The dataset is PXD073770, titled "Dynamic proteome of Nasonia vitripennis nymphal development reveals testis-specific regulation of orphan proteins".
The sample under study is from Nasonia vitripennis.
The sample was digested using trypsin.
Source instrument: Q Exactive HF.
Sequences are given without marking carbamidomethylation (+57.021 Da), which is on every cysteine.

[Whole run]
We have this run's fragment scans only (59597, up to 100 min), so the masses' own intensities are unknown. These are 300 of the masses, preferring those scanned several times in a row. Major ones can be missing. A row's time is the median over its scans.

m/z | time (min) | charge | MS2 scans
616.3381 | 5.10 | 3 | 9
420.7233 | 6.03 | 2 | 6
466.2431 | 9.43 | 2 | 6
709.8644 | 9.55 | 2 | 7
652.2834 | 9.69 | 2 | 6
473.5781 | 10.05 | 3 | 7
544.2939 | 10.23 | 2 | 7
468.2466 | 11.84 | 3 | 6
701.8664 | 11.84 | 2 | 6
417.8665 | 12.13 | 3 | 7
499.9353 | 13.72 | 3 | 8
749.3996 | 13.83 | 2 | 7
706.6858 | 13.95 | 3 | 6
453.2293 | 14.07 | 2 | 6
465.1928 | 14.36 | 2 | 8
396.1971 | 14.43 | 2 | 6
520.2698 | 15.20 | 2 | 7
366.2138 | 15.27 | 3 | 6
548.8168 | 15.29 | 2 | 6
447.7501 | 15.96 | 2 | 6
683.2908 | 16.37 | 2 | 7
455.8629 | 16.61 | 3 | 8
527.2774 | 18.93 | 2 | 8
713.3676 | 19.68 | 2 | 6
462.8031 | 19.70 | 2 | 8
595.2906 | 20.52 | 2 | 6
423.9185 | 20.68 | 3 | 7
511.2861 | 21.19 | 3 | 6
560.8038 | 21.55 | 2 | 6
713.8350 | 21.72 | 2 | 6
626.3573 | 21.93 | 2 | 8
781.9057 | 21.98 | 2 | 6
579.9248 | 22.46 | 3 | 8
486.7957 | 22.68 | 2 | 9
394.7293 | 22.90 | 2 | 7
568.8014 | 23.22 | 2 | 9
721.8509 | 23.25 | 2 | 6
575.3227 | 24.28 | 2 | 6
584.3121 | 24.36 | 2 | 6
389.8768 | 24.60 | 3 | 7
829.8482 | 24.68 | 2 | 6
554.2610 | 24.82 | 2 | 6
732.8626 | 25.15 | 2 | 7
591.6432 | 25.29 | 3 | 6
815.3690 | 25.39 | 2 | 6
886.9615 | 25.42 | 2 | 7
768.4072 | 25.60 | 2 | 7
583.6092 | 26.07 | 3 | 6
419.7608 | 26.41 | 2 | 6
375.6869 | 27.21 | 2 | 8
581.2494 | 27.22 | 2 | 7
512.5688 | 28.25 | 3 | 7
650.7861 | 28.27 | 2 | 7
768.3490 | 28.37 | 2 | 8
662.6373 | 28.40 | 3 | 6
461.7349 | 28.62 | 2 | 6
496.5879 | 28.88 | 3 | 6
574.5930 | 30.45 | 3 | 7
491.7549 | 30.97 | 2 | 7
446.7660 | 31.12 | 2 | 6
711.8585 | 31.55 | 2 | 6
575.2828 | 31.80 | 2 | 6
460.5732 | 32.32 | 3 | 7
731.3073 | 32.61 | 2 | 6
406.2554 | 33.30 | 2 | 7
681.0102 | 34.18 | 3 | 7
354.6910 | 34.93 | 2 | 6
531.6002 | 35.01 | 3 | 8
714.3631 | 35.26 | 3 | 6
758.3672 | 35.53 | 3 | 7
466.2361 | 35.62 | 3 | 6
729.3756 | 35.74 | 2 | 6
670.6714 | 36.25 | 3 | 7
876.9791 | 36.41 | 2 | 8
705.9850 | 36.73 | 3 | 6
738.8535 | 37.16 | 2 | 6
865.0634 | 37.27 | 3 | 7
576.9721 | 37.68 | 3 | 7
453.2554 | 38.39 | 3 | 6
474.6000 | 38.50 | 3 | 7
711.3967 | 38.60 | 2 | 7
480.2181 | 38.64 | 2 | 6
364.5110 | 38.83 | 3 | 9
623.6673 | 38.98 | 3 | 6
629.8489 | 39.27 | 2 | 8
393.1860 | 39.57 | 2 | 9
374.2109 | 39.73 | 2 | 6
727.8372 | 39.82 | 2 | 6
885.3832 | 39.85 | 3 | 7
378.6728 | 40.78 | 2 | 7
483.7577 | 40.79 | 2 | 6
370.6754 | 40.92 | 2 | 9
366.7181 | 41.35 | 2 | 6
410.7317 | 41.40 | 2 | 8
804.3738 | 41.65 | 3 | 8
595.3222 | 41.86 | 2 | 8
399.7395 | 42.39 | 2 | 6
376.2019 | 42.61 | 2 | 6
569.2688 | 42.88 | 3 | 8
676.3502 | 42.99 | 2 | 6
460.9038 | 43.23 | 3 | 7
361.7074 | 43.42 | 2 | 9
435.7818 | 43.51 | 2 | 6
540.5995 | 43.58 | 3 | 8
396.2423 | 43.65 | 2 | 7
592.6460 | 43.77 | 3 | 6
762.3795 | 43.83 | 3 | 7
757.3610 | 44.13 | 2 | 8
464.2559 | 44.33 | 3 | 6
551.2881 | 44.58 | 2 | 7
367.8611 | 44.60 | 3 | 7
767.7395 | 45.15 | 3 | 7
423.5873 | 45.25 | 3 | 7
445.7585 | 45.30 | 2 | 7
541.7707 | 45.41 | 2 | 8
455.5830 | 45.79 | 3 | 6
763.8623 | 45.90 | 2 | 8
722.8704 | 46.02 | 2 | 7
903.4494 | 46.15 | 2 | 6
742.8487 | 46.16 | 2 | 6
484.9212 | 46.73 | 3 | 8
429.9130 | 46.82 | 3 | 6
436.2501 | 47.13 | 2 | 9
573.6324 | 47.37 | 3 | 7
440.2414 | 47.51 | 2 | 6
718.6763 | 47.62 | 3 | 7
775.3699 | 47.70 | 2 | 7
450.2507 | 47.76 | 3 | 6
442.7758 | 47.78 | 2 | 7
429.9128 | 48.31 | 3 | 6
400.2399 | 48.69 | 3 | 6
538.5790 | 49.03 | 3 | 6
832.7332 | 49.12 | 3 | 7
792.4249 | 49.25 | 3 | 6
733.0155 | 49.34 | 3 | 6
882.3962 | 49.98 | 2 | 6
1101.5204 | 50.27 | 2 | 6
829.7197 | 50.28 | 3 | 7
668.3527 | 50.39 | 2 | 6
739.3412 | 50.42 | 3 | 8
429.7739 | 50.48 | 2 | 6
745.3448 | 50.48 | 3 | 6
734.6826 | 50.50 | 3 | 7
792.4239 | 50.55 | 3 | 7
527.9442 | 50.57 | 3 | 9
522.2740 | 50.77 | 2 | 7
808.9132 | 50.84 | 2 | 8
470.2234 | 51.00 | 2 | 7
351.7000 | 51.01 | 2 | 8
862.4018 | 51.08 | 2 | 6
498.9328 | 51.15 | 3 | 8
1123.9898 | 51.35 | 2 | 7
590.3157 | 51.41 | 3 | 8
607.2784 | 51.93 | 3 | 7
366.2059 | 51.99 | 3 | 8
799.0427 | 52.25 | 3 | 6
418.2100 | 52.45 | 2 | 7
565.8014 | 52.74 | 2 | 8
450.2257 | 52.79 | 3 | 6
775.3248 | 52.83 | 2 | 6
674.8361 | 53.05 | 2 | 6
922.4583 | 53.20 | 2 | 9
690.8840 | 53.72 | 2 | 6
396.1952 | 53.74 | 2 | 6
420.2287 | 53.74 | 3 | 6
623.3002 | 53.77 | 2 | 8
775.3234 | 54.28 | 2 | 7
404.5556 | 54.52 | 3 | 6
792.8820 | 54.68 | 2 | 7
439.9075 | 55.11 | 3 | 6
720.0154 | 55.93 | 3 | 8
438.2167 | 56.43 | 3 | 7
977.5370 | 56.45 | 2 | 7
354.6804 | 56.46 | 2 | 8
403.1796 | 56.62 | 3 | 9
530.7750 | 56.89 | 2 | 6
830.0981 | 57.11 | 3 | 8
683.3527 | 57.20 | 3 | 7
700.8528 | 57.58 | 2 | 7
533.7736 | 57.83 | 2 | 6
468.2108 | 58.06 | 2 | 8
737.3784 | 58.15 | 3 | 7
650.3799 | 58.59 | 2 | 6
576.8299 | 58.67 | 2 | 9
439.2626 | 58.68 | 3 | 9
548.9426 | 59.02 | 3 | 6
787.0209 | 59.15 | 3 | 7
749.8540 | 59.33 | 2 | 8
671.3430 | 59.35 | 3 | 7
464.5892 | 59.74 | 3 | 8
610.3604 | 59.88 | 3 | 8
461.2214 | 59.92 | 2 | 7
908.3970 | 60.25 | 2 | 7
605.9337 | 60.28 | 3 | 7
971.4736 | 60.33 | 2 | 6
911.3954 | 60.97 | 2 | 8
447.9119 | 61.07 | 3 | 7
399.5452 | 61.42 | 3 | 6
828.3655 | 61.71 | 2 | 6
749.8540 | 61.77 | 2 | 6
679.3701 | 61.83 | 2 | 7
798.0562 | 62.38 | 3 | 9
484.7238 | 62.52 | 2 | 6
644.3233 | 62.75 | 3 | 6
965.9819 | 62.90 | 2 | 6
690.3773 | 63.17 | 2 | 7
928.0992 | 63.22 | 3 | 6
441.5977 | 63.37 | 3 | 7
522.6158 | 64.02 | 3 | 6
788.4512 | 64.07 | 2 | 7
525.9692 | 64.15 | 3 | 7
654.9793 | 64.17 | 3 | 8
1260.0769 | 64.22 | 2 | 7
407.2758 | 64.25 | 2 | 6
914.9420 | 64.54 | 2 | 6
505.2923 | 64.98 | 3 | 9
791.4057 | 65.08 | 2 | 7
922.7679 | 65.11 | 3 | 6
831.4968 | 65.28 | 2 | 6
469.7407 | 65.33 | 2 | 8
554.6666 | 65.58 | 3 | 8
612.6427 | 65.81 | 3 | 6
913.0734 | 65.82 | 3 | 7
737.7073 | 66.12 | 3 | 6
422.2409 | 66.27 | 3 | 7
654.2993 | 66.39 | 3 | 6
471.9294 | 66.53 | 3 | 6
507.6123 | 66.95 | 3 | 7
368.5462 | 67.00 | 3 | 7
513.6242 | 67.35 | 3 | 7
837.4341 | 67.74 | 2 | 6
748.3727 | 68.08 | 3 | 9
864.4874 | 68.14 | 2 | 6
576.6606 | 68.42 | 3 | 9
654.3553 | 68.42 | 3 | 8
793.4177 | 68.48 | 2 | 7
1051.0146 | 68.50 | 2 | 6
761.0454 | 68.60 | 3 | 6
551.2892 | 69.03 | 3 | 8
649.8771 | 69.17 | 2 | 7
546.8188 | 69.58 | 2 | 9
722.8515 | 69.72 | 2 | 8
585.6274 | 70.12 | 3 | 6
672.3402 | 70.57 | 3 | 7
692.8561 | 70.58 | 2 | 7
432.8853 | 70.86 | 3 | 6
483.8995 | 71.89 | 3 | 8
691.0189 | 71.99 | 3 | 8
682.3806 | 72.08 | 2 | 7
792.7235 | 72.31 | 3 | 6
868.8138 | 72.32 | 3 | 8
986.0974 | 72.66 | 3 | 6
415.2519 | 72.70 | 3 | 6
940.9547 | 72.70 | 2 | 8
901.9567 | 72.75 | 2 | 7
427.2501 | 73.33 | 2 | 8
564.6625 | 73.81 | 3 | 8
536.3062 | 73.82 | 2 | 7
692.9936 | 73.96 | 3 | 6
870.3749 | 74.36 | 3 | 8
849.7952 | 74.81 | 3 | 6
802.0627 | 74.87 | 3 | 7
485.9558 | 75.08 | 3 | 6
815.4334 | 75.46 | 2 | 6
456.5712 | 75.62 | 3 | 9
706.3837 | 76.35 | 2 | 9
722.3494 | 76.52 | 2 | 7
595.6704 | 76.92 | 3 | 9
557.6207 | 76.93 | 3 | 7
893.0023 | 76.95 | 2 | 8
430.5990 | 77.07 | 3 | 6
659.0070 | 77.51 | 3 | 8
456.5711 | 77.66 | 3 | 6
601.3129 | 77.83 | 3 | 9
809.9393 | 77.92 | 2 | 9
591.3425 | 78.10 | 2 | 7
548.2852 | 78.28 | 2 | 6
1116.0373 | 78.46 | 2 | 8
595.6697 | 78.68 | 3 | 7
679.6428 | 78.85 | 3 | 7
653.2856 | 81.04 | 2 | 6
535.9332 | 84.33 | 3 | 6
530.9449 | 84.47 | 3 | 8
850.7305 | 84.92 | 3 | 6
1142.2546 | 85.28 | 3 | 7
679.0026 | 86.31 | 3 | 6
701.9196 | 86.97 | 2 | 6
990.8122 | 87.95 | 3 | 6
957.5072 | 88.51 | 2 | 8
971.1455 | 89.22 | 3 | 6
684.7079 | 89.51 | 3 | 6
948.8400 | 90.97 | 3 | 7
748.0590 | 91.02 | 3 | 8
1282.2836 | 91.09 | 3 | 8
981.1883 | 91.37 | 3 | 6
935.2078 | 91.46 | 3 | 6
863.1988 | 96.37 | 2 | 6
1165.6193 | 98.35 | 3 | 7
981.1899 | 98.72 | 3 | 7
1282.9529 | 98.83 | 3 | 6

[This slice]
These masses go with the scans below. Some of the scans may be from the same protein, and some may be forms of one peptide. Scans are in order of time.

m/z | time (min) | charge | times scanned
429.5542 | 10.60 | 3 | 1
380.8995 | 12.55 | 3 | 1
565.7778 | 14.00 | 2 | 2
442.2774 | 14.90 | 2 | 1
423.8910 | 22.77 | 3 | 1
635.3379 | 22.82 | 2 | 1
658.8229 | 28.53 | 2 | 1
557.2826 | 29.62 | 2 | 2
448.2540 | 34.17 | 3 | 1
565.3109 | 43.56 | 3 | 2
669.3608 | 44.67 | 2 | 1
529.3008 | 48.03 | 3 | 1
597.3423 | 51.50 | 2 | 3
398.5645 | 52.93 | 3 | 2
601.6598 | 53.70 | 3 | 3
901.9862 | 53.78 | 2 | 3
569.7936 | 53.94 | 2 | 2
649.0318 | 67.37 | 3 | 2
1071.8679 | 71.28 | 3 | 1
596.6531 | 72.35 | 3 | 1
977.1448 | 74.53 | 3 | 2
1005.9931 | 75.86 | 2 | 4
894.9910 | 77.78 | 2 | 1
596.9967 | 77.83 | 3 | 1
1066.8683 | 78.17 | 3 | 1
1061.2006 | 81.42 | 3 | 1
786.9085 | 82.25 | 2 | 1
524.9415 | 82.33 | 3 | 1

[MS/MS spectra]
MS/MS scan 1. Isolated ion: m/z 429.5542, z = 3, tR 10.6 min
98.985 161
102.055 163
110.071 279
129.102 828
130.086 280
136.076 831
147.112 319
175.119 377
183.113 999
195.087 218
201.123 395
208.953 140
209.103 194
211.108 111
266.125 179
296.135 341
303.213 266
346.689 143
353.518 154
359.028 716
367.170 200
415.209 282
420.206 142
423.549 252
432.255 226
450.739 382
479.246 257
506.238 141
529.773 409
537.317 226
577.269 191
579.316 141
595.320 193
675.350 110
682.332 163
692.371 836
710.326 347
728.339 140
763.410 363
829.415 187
Assignment: EVTGHAPYEKR [high, 99%]
Explained peaks:
a1+	102.06
Imm-H	110.07
Imm-Y	136.08
y1+	175.12
internal GH	195.09
a2+	201.12
internal HA	209.10
b2-H2O+	211.11
internal GHA	266.13
internal TGH	296.14
y2+	303.21
y5++	346.69
y9+++	353.52
internal TGHA	367.17
p-H2O+++	423.55
y3+	432.26
y7++	450.74
y8++	479.25
b5-H2O+	506.24
y9++	529.77
b6-H2O+	577.27
y10++	579.32
y4+	595.32
y5-NH3+	675.35
y5+	692.37
y6+	763.41

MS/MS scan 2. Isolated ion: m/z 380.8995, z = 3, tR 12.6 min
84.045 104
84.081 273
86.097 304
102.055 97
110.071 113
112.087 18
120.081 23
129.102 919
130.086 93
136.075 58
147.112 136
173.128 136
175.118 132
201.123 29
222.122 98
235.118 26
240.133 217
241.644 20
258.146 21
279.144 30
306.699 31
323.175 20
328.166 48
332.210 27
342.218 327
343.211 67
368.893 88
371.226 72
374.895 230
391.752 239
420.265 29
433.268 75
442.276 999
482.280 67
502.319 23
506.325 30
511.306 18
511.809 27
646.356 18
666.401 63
Assignment: EKTVAIRPAR [high, 99%]
Explained peaks:
Imm-E-H2O	84.05
Imm-K-NH3	84.08
Imm-L/I	86.10
a1+	102.06
Imm-R-NH3	112.09
internal TV-CO	173.13
y1+	175.12
internal TV	201.12
b2-H2O+	240.13
y4-NH3++	241.64
b2+	258.15
y5++	306.70
y6++	342.22
y3+	343.21
p-H2O+++	374.90
y7++	391.75
y8-H2O++	433.27
y8++	442.28
y4-NH3+	482.28
y9++	506.33
y6-NH3+	666.40

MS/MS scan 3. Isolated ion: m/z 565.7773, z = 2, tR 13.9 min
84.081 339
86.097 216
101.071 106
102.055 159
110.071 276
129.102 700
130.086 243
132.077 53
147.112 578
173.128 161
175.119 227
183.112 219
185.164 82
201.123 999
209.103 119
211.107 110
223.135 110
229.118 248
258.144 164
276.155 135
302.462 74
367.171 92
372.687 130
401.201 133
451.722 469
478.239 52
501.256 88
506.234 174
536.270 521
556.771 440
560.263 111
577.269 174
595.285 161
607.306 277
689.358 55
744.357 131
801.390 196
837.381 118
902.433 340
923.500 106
Relative to scan 1, the neutral mass is about 156.10 Da lighter. Moved by the same mass, divided by the ion's charge: scan 1's y2+ to 147.11 (y1+ here), y3+ to 276.16 (y2+ here), y5+ to 536.27 (y4+ here), y6+ to 607.31 (y5+ here), y7++ to 372.69 (y6++ here).
Assignment: EVTGHAPYEK [high, 99%]
Explained peaks:
Imm-K-NH3	84.08
a1+	102.06
Imm-H	110.07
y1-H2O+	129.10
y1-NH3+	130.09
y1+	147.11
a2+	201.12
internal HA	209.10
b2-H2O+	211.11
b2+	229.12
y2-H2O+	258.14
y2+	276.16
internal TGHA	367.17
y6++	372.69
y7++	401.20
y8++	451.72
y9++	501.26
b5-H2O+	506.23
y4+	536.27
p-H2O++	556.77
b6-H2O+	577.27
b6+	595.29
y5+	607.31
y6+	744.36
y7+	801.39
b8-H2O+	837.38
y8+	902.43

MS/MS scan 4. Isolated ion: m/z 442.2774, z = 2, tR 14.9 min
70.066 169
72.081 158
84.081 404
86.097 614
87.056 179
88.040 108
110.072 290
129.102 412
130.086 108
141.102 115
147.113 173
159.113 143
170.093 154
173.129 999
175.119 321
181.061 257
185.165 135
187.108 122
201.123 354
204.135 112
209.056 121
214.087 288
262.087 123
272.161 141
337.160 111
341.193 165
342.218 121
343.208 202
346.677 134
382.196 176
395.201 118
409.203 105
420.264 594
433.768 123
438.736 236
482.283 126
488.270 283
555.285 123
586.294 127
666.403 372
Relative to scan 2, this peptide measures about 257.14 Da lighter. The peaks in common include scan 2's y1+, y3+ and y6++.
Assignment: TVAIRPAR [fairly high, 95%]
Explained peaks:
Imm-P	70.07
Imm-V	72.08
Imm-L/I	86.10
a2+	173.13
y1+	175.12
b2+	201.12
b3+	272.16
y6++	342.22
y3+	343.21
p-NH3++	433.77
y4-NH3+	482.28
y6-NH3+	666.40

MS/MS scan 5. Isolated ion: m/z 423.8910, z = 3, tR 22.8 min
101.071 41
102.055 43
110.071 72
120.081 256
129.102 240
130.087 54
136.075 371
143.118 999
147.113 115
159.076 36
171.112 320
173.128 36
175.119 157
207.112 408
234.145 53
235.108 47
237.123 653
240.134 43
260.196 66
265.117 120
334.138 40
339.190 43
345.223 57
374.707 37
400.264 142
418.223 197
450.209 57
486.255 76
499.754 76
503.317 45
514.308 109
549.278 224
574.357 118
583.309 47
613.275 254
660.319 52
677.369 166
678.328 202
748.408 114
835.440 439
Assignment: AVTYSAYNPKR [high, 99%]
Explained peaks:
Imm-Y	136.08
a2+	143.12
internal SA	159.08
b2+	171.11
y1+	175.12
internal AY-CO	207.11
internal AY	235.11
internal TY-CO	237.12
internal TY	265.12
y5++	339.19
y6++	374.71
y3+	400.26
y7++	418.22
y8++	499.75
y4+	514.31
y5+	677.37
y6+	748.41
y7+	835.44

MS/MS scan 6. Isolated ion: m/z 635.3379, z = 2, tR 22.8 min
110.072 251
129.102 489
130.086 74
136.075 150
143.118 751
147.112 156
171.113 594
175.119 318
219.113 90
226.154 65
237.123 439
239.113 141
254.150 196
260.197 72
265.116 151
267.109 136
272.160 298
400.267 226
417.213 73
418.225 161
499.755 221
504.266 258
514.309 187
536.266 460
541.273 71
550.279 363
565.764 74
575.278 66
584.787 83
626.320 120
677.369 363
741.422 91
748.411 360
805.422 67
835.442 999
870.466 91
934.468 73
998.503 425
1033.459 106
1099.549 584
Same neutral mass as scan 5, in a different charge state and at about the same time. The peaks in common include that scan's y1+, y3+, y4+, y5+, y6+, y7+, y7++ and y8++.
Assignment: AVTYSAYNPKR [fairly high, 90%]
Explained peaks:
Imm-Y	136.08
a2+	143.12
b2+	171.11
y1+	175.12
internal PK	226.15
internal TY-CO	237.12
b3-H2O+	254.15
internal TY	265.12
b3+	272.16
y3+	400.27
b4-H2O+	417.21
y7++	418.23
y8++	499.76
y4+	514.31
y9-H2O++	541.27
y9++	550.28
b6-H2O+	575.28
y5+	677.37
y6+	748.41
y7+	835.44
y8+	998.50
y9+	1099.55

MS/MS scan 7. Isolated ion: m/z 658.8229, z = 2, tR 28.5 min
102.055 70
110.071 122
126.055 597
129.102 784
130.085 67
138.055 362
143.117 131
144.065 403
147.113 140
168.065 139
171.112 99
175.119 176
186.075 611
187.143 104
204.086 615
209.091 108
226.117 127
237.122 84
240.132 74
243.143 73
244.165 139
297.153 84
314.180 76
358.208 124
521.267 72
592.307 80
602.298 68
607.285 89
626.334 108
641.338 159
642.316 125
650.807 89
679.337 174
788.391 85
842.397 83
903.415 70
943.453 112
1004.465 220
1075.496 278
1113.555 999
Assignment: AVTYSAYNPK + O-linked sugar of composition HexNAc1 (+203.079 Da) (site open) [fairly high, 90%]
Explained peaks:
y1-H2O+	129.10
y1-NH3+	130.09
oxonium HexNAc fragment	138.06
a2+	143.12
oxonium HexNAc fragment	144.07
y1+	147.11
oxonium HexNAc-2H2O	168.07
b2+	171.11
oxonium HexNAc-H2O	186.08
oxonium HexNAc	204.09
y2+	244.17
y3+	358.21
y4+	521.27
y5+	592.31
y6+	679.34
y7+	842.40
y8+	943.45
Y0+	1113.56

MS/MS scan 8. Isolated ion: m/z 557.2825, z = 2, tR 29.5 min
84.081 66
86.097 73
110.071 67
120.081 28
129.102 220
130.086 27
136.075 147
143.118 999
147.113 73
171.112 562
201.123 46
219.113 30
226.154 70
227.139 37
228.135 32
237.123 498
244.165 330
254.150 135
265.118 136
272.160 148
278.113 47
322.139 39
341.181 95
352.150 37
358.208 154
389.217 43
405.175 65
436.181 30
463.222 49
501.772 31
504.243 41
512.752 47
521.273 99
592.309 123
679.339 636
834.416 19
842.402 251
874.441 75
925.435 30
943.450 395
Relative to scan 5, this peptide measures about 156.10 Da lighter. Shared peaks include scan 5's b2+. Shifted by that mass: that scan's y3+ to 244.17 (y2+ here), y4+ to 358.21 (y3+ here), y5+ to 521.27 (y4+ here), y6+ to 592.31 (y5+ here), y7+ to 679.34 (y6+ here).
Assignment: AVTYSAYNPK [high, 99%]
Explained peaks:
Imm-K-NH3	84.08
y1-H2O+	129.10
y1-NH3+	130.09
Imm-Y	136.08
a2+	143.12
y1+	147.11
b2+	171.11
internal VT	201.12
y2-H2O+	226.15
y2-NH3+	227.14
internal TY-CO	237.12
y2+	244.17
b3-H2O+	254.15
internal TY	265.12
b3+	272.16
internal YN	278.11
internal YSA	322.14
y3-NH3+	341.18
internal TYS	352.15
y3+	358.21
internal SAYN	436.18
y8-H2O++	463.22
b5-H2O+	504.24
y4+	521.27
y5+	592.31
y6+	679.34
y7+	842.40
y8-H2O+	925.44
y8+	943.45

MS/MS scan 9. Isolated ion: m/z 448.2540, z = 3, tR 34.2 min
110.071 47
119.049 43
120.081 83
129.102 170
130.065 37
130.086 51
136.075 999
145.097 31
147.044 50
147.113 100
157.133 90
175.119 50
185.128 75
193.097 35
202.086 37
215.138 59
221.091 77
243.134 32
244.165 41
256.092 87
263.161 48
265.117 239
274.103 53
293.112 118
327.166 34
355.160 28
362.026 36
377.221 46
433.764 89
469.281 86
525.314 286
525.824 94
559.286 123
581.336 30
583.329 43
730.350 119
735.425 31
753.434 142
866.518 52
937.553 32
Assignment: YELAIGLNKGHK [high, 99%]
Explained peaks:
Imm-H	110.07
y1-H2O+	129.10
y1-NH3+	130.09
Imm-Y	136.08
y1+	147.11
internal LA-CO	157.13
internal LA	185.13
internal EL-CO	215.14
internal EL	243.13
a2+	265.12
b2+	293.11
y7++	377.22
y8++	433.76
y10++	525.82
y11-H2O++	581.34
y5+	583.33
y7+	753.43
y8+	866.52
y9+	937.55

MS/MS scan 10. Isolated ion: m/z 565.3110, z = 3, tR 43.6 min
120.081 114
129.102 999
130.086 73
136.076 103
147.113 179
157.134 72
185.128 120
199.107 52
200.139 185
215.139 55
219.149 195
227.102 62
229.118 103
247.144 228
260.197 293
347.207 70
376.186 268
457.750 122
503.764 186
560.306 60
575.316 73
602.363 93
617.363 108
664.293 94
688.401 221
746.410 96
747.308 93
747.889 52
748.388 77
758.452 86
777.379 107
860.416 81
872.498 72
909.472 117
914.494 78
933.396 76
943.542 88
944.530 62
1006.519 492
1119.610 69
Assignment: AKFVELPYENKDLK [high, 99%]
Explained peaks:
Imm-F	120.08
y1-H2O+	129.10
y1-NH3+	130.09
Imm-Y	136.08
y1+	147.11
b2+	200.14
internal FV-CO	219.15
internal VE	229.12
internal FV	247.14
y2+	260.20
b3+	347.21
internal FVE	376.19
y8++	503.76
y9++	560.31
b5+	575.32
y5+	617.36
b6+	688.40
y6+	746.41
y12++	747.89
y12++ isotope	748.39
y7+	909.47
y8+	1006.52
y9+	1119.61

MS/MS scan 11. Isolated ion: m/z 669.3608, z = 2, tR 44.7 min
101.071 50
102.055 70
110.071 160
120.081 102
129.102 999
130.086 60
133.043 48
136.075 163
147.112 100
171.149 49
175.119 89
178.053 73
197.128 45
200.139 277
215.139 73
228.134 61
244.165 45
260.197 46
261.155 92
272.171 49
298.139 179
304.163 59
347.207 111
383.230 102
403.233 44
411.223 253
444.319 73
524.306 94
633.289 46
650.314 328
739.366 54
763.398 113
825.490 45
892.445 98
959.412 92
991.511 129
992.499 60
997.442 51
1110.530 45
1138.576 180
Against scan 10, the neutral mass is about 356.20 Da lighter. Shared peaks include scan 10's b2+, b3+ and y1+. Shifted by that mass: that scan's y5+ to 261.16 (y2+ here), y8+ to 650.31 (y5+ here), y9+ to 763.40 (y6+ here).
Assignment: AKFVELPYENK [high, 99%]
Explained peaks:
Imm-E	102.06
Imm-F	120.08
y1-H2O+	129.10
y1-NH3+	130.09
Imm-Y	136.08
y1+	147.11
b2+	200.14
y2+	261.16
b3+	347.21
y5-NH3+	633.29
y5+	650.31
y6+	763.40
y7+	892.45
y8+	991.51
y9+	1138.58

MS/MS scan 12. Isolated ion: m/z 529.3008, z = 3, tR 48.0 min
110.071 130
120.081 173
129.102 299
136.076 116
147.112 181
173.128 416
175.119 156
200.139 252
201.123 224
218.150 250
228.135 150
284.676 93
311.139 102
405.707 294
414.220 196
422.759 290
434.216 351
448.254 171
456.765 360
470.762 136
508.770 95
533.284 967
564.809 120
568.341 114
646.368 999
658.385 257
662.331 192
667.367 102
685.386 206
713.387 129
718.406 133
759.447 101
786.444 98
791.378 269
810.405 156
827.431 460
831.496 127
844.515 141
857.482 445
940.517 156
Assignment: KREELGNILVQMR [high, 99%]
Explained peaks:
y1+	175.12
internal NI-CO	200.14
internal NI	228.14
b7-NH3++	405.71
b7++	414.22
y3+	434.22
b8++	470.76
y4+	533.28
y5+	646.37
b6+	713.39
y6+	759.45
b7-NH3+	810.41
b7+	827.43
b8+	940.52

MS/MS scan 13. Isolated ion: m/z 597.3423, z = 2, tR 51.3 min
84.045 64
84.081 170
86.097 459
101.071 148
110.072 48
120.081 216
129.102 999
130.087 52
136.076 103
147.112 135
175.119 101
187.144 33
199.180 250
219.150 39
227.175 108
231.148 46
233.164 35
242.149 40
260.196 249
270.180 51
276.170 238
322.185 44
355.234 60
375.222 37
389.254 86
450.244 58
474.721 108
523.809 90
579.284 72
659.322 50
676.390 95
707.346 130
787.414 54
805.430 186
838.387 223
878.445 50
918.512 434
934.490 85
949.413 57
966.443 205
Assignment: FKIESTIDLK [high, 99%]
Explained peaks:
Imm-E-H2O	84.05
Imm-K-NH3	84.08
Imm-L/I	86.10
Imm-F	120.08
y1-H2O+	129.10
y1-NH3+	130.09
y1+	147.11
y2+	260.20
b2+	276.17
y3+	375.22
b3+	389.25
y9++	523.81
y6+	676.39
y7-H2O+	787.41
y7+	805.43
y8+	918.51
b8+	934.49
Likely also present: LLQMQEQFR (2+, m/z 596.81): y1+ 175.12, b2+ 227.18, y2+ 322.19, b3+ 355.23, y3+ 450.24, y4+ 579.28, y5+ 707.35, y6+ 838.39, y7+ 966.44

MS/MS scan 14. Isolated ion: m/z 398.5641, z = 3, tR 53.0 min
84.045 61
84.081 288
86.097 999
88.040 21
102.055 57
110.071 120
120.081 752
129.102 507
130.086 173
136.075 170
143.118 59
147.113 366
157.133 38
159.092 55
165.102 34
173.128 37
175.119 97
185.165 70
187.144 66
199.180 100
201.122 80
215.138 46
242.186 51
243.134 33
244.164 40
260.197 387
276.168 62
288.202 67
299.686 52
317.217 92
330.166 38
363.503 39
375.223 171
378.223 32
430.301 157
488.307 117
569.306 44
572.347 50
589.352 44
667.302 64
Same neutral mass as scan 13, in a different charge state, but 2 min later. Shared peaks include that scan's b2+, y1+, y2+ and y3+.
Assignment: FKIESTIDLK [high, 99%]
Explained peaks:
Imm-E-H2O	84.05
Imm-K-NH3	84.08
Imm-L/I	86.10
Imm-D	88.04
Imm-E	102.06
Imm-F	120.08
y1-H2O+	129.10
y1-NH3+	130.09
y1+	147.11
internal TI-CO	187.14
internal TI	215.14
y2-H2O+	242.19
internal IE	243.13
y2+	260.20
b2+	276.17
internal IES	330.17
y3+	375.22
y4+	488.31
y5+	589.35

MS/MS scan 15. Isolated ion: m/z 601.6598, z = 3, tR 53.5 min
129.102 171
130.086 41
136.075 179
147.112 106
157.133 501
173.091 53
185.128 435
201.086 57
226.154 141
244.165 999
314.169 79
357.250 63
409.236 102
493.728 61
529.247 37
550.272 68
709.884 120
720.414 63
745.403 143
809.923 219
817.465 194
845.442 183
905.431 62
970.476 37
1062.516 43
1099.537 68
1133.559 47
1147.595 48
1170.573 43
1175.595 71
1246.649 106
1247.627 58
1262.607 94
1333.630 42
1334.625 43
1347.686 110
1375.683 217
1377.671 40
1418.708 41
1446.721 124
Assignment: LAEAGSEREVQLYIPK [high, 99%]
Explained peaks:
y1-H2O+	129.10
y1-NH3+	130.09
Imm-Y	136.08
y1+	147.11
a2+	157.13
internal AE-CO	173.09
b2+	185.13
internal AE	201.09
y2-H2O+	226.15
y2+	244.17
b3+	314.17
y3+	357.25
y12++	709.88
y13++	745.40
y14++	809.92
y15++	845.44
b11+	1170.57
b13+	1446.72

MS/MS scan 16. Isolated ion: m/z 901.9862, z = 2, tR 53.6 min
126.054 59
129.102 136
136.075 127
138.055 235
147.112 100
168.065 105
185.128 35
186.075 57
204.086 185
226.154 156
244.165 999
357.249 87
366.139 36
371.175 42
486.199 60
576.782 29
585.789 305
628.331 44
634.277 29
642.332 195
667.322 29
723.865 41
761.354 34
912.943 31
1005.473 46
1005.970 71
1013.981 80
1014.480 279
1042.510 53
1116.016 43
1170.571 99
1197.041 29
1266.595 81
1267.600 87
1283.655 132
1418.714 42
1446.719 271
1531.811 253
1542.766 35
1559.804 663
Same neutral mass as scan 15, in a different charge state and at about the same time. Recurring here: that scan's b2+, b11+, b13+, y1+, y2+ and y3+.
Assignment: LAEAGSEREVQLYIPK [fairly high, 90%]
Explained peaks:
y1-H2O+	129.10
Imm-Y	136.08
y1+	147.11
b2+	185.13
y2-H2O+	226.15
y2+	244.17
y3+	357.25
b11-H2O++	576.78
b11++	585.79
b12++	642.33
b13++	723.87
b10+	1042.51
b11+	1170.57
b12+	1283.66
b13+	1446.72
a14+	1531.81
b14-NH3+	1542.77
b14+	1559.80

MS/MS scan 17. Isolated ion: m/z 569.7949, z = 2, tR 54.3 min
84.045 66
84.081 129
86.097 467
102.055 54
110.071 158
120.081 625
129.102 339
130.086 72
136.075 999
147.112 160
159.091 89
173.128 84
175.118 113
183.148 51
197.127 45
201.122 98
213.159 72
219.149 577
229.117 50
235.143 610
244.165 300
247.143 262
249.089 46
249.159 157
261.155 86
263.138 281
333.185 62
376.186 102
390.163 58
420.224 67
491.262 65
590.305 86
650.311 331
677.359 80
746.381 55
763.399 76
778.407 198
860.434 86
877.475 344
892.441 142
Relative to scan 11, this peptide measures about 199.13 Da lighter. Shared peaks include scan 11's y1+, y2+, y5+, y6+ and y7+.
Assignment: FVELPYENK [high, 99%]
Explained peaks:
Imm-E-H2O	84.05
Imm-K-NH3	84.08
Imm-L/I	86.10
Imm-E	102.06
Imm-F	120.08
y1-H2O+	129.10
y1-NH3+	130.09
Imm-Y	136.08
y1+	147.11
internal VE-CO	201.12
a2+	219.15
internal VE	229.12
b2+	247.14
y2+	261.16
b3+	376.19
internal PYE	390.16
y5+	650.31
y6+	763.40
y7+	892.44

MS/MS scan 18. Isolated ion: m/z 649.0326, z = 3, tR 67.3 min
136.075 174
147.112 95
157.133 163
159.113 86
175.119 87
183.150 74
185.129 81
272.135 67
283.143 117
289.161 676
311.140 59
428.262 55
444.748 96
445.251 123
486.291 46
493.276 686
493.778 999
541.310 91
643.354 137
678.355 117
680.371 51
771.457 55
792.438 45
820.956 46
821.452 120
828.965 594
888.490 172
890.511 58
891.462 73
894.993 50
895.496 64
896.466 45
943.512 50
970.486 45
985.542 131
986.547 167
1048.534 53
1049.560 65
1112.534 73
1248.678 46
Assignment: RVVADRPFIFQIVDNR [fairly high, 90%]
Explained peaks:
y1+	175.12
y2-NH3+	272.14
y2+	289.16
y8-H2O++	493.78
b5+	541.31
p-NH3+++	643.35
b13++	771.46
b14++	828.97
y7+	891.46
y15++	894.99
y15++ isotope	895.50
y8-H2O+	986.55
y10+	1248.68

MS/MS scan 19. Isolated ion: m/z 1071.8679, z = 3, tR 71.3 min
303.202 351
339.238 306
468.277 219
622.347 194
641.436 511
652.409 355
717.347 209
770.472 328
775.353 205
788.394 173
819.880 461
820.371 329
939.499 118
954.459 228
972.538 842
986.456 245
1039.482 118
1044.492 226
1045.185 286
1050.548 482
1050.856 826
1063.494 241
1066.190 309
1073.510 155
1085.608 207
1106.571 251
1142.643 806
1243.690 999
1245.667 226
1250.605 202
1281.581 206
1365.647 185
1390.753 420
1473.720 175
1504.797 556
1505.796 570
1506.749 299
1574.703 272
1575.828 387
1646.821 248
Assignment: KPLEALGM[+15.9949]TDM[+15.9949]FSNAANFTGISDEPLKVGK [fairly high, 90%]
Explained peaks:
y3+	303.20
b3+	339.24
b4+	468.28
y12++	622.35
y6+	641.44
b6+	652.41
y7+	770.47
b14-H2O++	775.35
b15++	819.88
b9-H2O+	939.50
y9+	972.54
p-NH3+++	1066.19
y10+	1085.61
y11+	1142.64
y12+	1243.69
y24++	1281.58
y13+	1390.75
y14+	1504.80
y14+ isotope	1505.80
y15+	1575.83

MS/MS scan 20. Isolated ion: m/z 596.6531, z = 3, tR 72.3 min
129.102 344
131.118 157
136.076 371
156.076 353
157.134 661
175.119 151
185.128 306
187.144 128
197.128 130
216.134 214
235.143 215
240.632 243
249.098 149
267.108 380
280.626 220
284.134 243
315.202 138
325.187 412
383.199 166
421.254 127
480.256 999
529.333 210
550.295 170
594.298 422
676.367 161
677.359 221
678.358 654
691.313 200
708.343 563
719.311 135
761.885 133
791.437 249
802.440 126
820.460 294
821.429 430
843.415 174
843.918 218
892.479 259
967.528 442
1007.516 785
Assignment: SKVTIFSGFLNNPVQH [high, 99%]
Explained peaks:
y1+	156.08
internal PV	197.13
b2+	216.13
y4++	240.63
y2-NH3+	267.11
y2+	284.13
b3+	315.20
internal PVQ	325.19
y3+	383.20
y4+	480.26
b5+	529.33
y5+	594.30
y6-NH3+	691.31
y6+	708.34
b8-H2O+	802.44
b8+	820.46
y7+	821.43
b9+	967.53

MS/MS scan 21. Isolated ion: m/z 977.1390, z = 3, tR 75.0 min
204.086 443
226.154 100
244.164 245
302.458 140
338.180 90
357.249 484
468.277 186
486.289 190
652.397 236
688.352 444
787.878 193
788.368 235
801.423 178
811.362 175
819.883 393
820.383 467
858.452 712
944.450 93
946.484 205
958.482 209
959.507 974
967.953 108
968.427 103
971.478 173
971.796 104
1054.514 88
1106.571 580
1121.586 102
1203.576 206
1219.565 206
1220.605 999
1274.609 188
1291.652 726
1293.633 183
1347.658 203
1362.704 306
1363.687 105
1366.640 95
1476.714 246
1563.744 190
Relative to scan 19, this peptide measures about 284.19 Da lighter. Shared peaks include scan 19's b4+, b6+ and b15++. Shifted by that mass: scan 19's y6+ to 357.25 (y3+ here), y7+ to 486.29 (y4+ here), y9+ to 688.35 (y6+ here), y10+ to 801.42 (y7+ here), y11+ to 858.45 (y8+ here).
Assignment: KPLEALGM[+15.9949]TDM[+15.9949]FSNAANFTGISDEPLK [high, 99%]
Explained peaks:
b2+	226.15
y3+	357.25
b4+	468.28
y4+	486.29
b6+	652.40
y6+	688.35
y7+	801.42
b15-NH3++	811.36
b15++	819.88
b15++ isotope	820.38
y8+	858.45
y9+	959.51
p-NH3+++	971.48
b10-H2O+	1054.51
y10+	1106.57
y11-NH3+	1203.58
b11+	1219.57
y11+	1220.61
y12-NH3+	1274.61
y12+	1291.65
y13+	1362.70
b12+	1366.64
y14+	1476.71
y15+	1563.74

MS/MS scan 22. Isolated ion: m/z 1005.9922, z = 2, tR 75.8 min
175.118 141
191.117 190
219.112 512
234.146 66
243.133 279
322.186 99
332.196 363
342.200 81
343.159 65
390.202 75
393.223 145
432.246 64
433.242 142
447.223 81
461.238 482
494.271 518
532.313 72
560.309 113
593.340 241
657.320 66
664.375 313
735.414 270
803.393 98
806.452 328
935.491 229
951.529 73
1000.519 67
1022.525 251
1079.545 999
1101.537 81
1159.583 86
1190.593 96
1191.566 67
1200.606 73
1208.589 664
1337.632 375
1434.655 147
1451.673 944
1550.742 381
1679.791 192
Assignment: AFIEVNEEGSEAAAVTAFR [high, 99%]
Explained peaks:
y1+	175.12
a2+	191.12
b2+	219.11
internal IE	243.13
y2+	322.19
b3+	332.20
internal IEV	342.20
internal EVN	343.16
internal FIE	390.20
y3+	393.22
a4+	433.24
b4+	461.24
y4+	494.27
a5+	532.31
b5+	560.31
y5+	593.34
b6-NH3+	657.32
y6+	664.38
y7+	735.41
b7+	803.39
y8+	806.45
y9+	935.49
y10+	1022.53
y11+	1079.55
y12-NH3+	1191.57
y12+	1208.59
y13+	1337.63
y14-NH3+	1434.66
y14+	1451.67
y15+	1550.74
y16+	1679.79

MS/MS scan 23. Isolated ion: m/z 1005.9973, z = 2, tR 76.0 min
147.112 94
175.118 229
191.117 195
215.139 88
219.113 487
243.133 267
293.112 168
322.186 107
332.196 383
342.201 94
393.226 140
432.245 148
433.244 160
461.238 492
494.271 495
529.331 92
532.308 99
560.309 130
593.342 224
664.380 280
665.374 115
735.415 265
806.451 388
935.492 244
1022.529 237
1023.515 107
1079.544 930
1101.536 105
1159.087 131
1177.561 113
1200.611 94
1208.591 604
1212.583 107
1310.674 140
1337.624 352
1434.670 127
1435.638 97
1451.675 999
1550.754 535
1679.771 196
Same precursor as scan 22 and at about the same time. Recurring here: scan 22's y9+, y10+, y11+, y12+, y13+, y14+, y15+ and y16+.
Assignment: AFIEVNEEGSEAAAVTAFR [high, 99%]
Explained peaks:
y1+	175.12
a2+	191.12
internal IE-CO	215.14
b2+	219.11
internal IE	243.13
y2+	322.19
b3+	332.20
internal IEV	342.20
y3+	393.23
a4+	433.24
b4+	461.24
y4+	494.27
b5+	560.31
y5+	593.34
y6+	664.38
y7+	735.42
y8+	806.45
y9+	935.49
y10+	1022.53
y11+	1079.54
y12+	1208.59
y13+	1337.62
y14-NH3+	1434.67
y14+	1451.68
y15+	1550.75
y16+	1679.77

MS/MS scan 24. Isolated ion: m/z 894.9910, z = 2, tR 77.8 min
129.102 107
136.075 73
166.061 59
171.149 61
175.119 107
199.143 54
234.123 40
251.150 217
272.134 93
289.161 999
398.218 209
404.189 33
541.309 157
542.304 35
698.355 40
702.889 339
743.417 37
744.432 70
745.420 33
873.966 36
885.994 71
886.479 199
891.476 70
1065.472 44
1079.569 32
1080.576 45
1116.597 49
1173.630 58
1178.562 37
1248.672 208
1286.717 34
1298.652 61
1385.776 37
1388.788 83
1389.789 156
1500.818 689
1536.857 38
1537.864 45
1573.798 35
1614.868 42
Relative to scan 18, this peptide measures about 156.11 Da lighter. Shared peaks include scan 18's y1+, y2+, y7+ and y10+.
Assignment: VVADRPFIFQIVDNR [high, 99%]
Explained peaks:
a2+	171.15
y1+	175.12
b2+	199.14
y2-NH3+	272.13
y2+	289.16
y3+	404.19
b5+	541.31
y11++	702.89
p-NH3++	886.48
y7+	891.48
b10+	1173.63
y10+	1248.67
b11+	1286.72
b13+	1500.82
y13-NH3+	1573.80
b14+	1614.87

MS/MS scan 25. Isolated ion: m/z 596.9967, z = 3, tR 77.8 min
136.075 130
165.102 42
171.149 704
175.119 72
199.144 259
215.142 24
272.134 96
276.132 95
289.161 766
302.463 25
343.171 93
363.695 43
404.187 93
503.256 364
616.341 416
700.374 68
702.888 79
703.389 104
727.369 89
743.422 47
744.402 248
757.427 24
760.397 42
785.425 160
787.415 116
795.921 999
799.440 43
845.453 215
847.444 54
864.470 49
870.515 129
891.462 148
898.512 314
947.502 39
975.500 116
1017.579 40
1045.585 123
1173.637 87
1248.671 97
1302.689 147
Same neutral mass as scan 24, in a different charge state and at about the same time. The peaks in common include scan 24's b2+, b10+, y1+, y2+, y3+, y7+, y10+ and y11++.
Assignment: VVADRPFIFQIVDNR [high, 99%]
Explained peaks:
a2+	171.15
y1+	175.12
b2+	199.14
y2-NH3+	272.13
internal FQ	276.13
y2+	289.16
internal ADR	343.17
y6-H2O++	363.70
y3+	404.19
y4+	503.26
y5+	616.34
y11++	702.89
y11++ isotope	703.39
y6-NH3+	727.37
y6+	744.40
y12++	760.40
b7+	785.43
y13-NH3++	787.42
y13++	795.92
y14++	845.45
a8+	870.52
y7+	891.46
b8+	898.51
a9+	1017.58
b9+	1045.59
b10+	1173.64
y10+	1248.67

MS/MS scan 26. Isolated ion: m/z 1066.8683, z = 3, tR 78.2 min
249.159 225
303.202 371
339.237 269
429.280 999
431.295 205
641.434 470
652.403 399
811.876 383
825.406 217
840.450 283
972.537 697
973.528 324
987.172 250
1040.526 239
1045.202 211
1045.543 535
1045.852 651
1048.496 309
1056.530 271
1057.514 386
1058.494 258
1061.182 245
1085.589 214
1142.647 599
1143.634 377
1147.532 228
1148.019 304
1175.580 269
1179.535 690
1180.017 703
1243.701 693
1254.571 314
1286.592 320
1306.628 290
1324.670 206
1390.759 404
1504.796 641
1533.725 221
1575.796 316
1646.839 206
Assignment: KPLEALGMTDM[+15.9949]FSNAANFTGISDEPLKVGK isolated at M+1 [fairly high, 85%]
Explained peaks:
y3+	303.20
b3+	339.24
y4+	431.30
y6+	641.43
b6+	652.40
b15++	811.88
b8+	840.45
y9+	972.54
p-CH4SO+++	1045.20
p-CH4SO+++ isotope	1045.54
b20-NH3++	1048.50
b10+	1056.53
y11+	1142.65
y12+	1243.70
y13+	1390.76
y14+	1504.80
b14-H2O+	1533.73

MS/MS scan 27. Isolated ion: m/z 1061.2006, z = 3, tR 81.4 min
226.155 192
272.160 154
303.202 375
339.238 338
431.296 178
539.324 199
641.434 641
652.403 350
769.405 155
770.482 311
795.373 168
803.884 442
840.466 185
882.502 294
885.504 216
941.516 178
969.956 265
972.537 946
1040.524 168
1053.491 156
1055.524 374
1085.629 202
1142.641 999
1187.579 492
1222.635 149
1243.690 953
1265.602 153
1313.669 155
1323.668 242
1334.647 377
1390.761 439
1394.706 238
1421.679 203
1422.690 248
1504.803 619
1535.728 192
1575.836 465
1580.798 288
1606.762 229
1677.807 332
Relative to scan 19, the neutral mass is about 32.00 Da lighter. The peaks in common include scan 19's y7+, y9+, y10+, y11+, y12+, y13+, y14+ and y15+. Shifted by that mass, divided by the ion's charge: that scan's b15++ to 803.88, y24++ to 1265.60.
Assignment: KPLEALGMTDMFSNAANFTGISDEPLKVGK [high, 99%]
Explained peaks:
b2+	226.16
internal TGI	272.16
y3+	303.20
b3+	339.24
y4+	431.30
b5+	539.32
y6+	641.43
b6+	652.40
y7+	770.48
b15-NH3++	795.37
b15++	803.88
b8+	840.47
y8+	885.50
b9+	941.52
b18++	969.96
y9+	972.54
p-NH3+++	1055.52
y10+	1085.63
y11+	1142.64
b11+	1187.58
y12+	1243.69
y24++	1265.60
b12+	1334.65
y13+	1390.76
b13+	1421.68
b13+ isotope	1422.69
y14+	1504.80
b14+	1535.73
y15+	1575.84
b15+	1606.76
b16+	1677.81

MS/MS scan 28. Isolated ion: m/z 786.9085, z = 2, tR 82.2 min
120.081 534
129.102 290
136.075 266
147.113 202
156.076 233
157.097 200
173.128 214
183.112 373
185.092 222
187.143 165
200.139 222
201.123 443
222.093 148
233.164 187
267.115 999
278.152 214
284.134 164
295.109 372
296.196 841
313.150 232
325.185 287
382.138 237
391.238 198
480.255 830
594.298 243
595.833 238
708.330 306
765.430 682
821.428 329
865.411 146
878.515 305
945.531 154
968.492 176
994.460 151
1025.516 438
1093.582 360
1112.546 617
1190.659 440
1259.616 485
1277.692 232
Relative to scan 20, this peptide measures about 215.14 Da lighter. The peaks in common include that scan's y1+, y2+, y4+, y5+ and y7+.
Assignment: VTIFSGFLNNPVQH [high, 99%]
Explained peaks:
Imm-F	120.08
y1+	156.08
a2+	173.13
b2-H2O+	183.11
b2+	201.12
y2+	284.13
b3-H2O+	296.20
internal PVQ	325.19
y4+	480.26
y5+	594.30
y7+	821.43
y8+	968.49
y9+	1025.52
y10+	1112.55
y11+	1259.62

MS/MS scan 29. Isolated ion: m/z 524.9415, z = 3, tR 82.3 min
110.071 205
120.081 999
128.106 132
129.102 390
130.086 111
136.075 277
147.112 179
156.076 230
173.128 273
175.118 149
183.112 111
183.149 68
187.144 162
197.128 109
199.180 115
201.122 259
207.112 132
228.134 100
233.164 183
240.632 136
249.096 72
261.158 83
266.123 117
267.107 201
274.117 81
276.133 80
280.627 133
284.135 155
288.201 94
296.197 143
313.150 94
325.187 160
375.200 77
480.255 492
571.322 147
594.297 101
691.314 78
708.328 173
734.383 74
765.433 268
The same neutral mass as scan 28, in a different charge state and at about the same time. Recurring here: that scan's b2+, y1+, y2+, y4+ and y5+.
Assignment: VTIFSGFLNNPVQH [fairly high, 90%]
Explained peaks:
Imm-H	110.07
Imm-F	120.08
y1+	156.08
a2+	173.13
b2-H2O+	183.11
internal PV	197.13
b2+	201.12
internal LN	228.13
internal IF-CO	233.16
y4++	240.63
internal IF	261.16
y2-H2O+	266.12
y2-NH3+	267.11
y2+	284.14
b3-H2O+	296.20
internal PVQ	325.19
internal FLN	375.20
y4+	480.26
y5+	594.30
y6-NH3+	691.31
b7-H2O+	734.38

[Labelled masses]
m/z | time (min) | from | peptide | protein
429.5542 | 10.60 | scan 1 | EVTGHAPYEKR | 60S ribosomal protein L36 (A0A7M7GBS5)
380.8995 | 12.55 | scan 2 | EKTVAIRPAR | 60S ribosomal protein L36 (A0A7M7GBS5)
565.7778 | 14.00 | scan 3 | EVTGHAPYEK | 60S ribosomal protein L36 (A0A7M7GBS5)
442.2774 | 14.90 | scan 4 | TVAIRPAR | 60S ribosomal protein L36 (A0A7M7GBS5)
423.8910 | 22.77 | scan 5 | AVTYSAYNPKR | Serpin domain-containing protein (A0A7M7H1M7)
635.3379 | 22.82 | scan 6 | AVTYSAYNPKR | Serpin domain-containing protein (A0A7M7H1M7)
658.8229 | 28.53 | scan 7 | AVTYSAYNPK and O-linked sugar of composition HexNAc1 (+203.079 Da), position not fixed by the fragments | Serpin domain-containing protein (A0A7M7H1M7)
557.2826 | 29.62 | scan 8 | AVTYSAYNPK | Serpin domain-containing protein (A0A7M7H1M7)
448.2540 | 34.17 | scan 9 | YELAIGLNKGHK | 60S ribosomal protein L36 (A0A7M7GBS5)
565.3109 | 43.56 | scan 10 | AKFVELPYENKDLK | Serpin domain-containing protein (A0A7M7H1M7)
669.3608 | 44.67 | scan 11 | AKFVELPYENK | Serpin domain-containing protein (A0A7M7H1M7)
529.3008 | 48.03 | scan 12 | KREELGNILVQMR | 60S ribosomal protein L36 (A0A7M7GBS5)
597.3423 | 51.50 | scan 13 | FKIESTIDLK | Serpin domain-containing protein (A0A7M7H1M7)
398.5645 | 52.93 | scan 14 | FKIESTIDLK | Serpin domain-containing protein (A0A7M7H1M7)
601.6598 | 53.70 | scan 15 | LAEAGSEREVQLYIPK | Serpin domain-containing protein (A0A7M7H1M7)
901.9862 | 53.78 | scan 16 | LAEAGSEREVQLYIPK | Serpin domain-containing protein (A0A7M7H1M7)
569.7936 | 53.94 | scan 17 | FVELPYENK | Serpin domain-containing protein (A0A7M7H1M7)
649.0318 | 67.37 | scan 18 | RVVADRPFIFQIVDNR | Serpin domain-containing protein (A0A7M7H1M7)
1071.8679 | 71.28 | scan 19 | KPLEALGM[+15.9949]TDM[+15.9949]FSNAANFTGISDEPLKVGK | Serpin domain-containing protein (A0A7M7H1M7)
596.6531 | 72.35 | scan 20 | SKVTIFSGFLNNPVQH | Serpin domain-containing protein (A0A7M7H1M7)
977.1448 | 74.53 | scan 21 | KPLEALGM[+15.9949]TDM[+15.9949]FSNAANFTGISDEPLK | Serpin domain-containing protein (A0A7M7H1M7)
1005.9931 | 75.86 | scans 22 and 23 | AFIEVNEEGSEAAAVTAFR | Serpin domain-containing protein (A0A7M7H1M7)
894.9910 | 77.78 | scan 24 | VVADRPFIFQIVDNR | Serpin domain-containing protein (A0A7M7H1M7)
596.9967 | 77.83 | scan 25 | VVADRPFIFQIVDNR | Serpin domain-containing protein (A0A7M7H1M7)
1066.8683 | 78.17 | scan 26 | KPLEALGMTDM[+15.9949]FSNAANFTGISDEPLKVGK isolated at M+1 | Serpin domain-containing protein (A0A7M7H1M7)
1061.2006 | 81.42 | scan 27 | KPLEALGMTDMFSNAANFTGISDEPLKVGK | Serpin domain-containing protein (A0A7M7H1M7)
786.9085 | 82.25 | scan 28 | VTIFSGFLNNPVQH | Serpin domain-containing protein (A0A7M7H1M7)
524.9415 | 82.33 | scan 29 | VTIFSGFLNNPVQH | Serpin domain-containing protein (A0A7M7H1M7)

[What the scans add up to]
- Scans 1, 2, 3, 4, 9 and 12: 6 peptides of 60S ribosomal protein L36 (A0A7M7GBS5). These scans cover residues 26-37, 51-60, 78-88 and 118-130 of its 137 residues.
- Scans 5, 6, 7, 8, 10, 11, 13, 14, 15, 16, 17, 18, 19, 20, 21, 22, 23, 24, 25, 26, 27, 28 and 29: 14 peptides of Serpin domain-containing protein (A0A7M7H1M7). These scans cover residues 239-252, 279-334 and 339-399 of its 399 residues.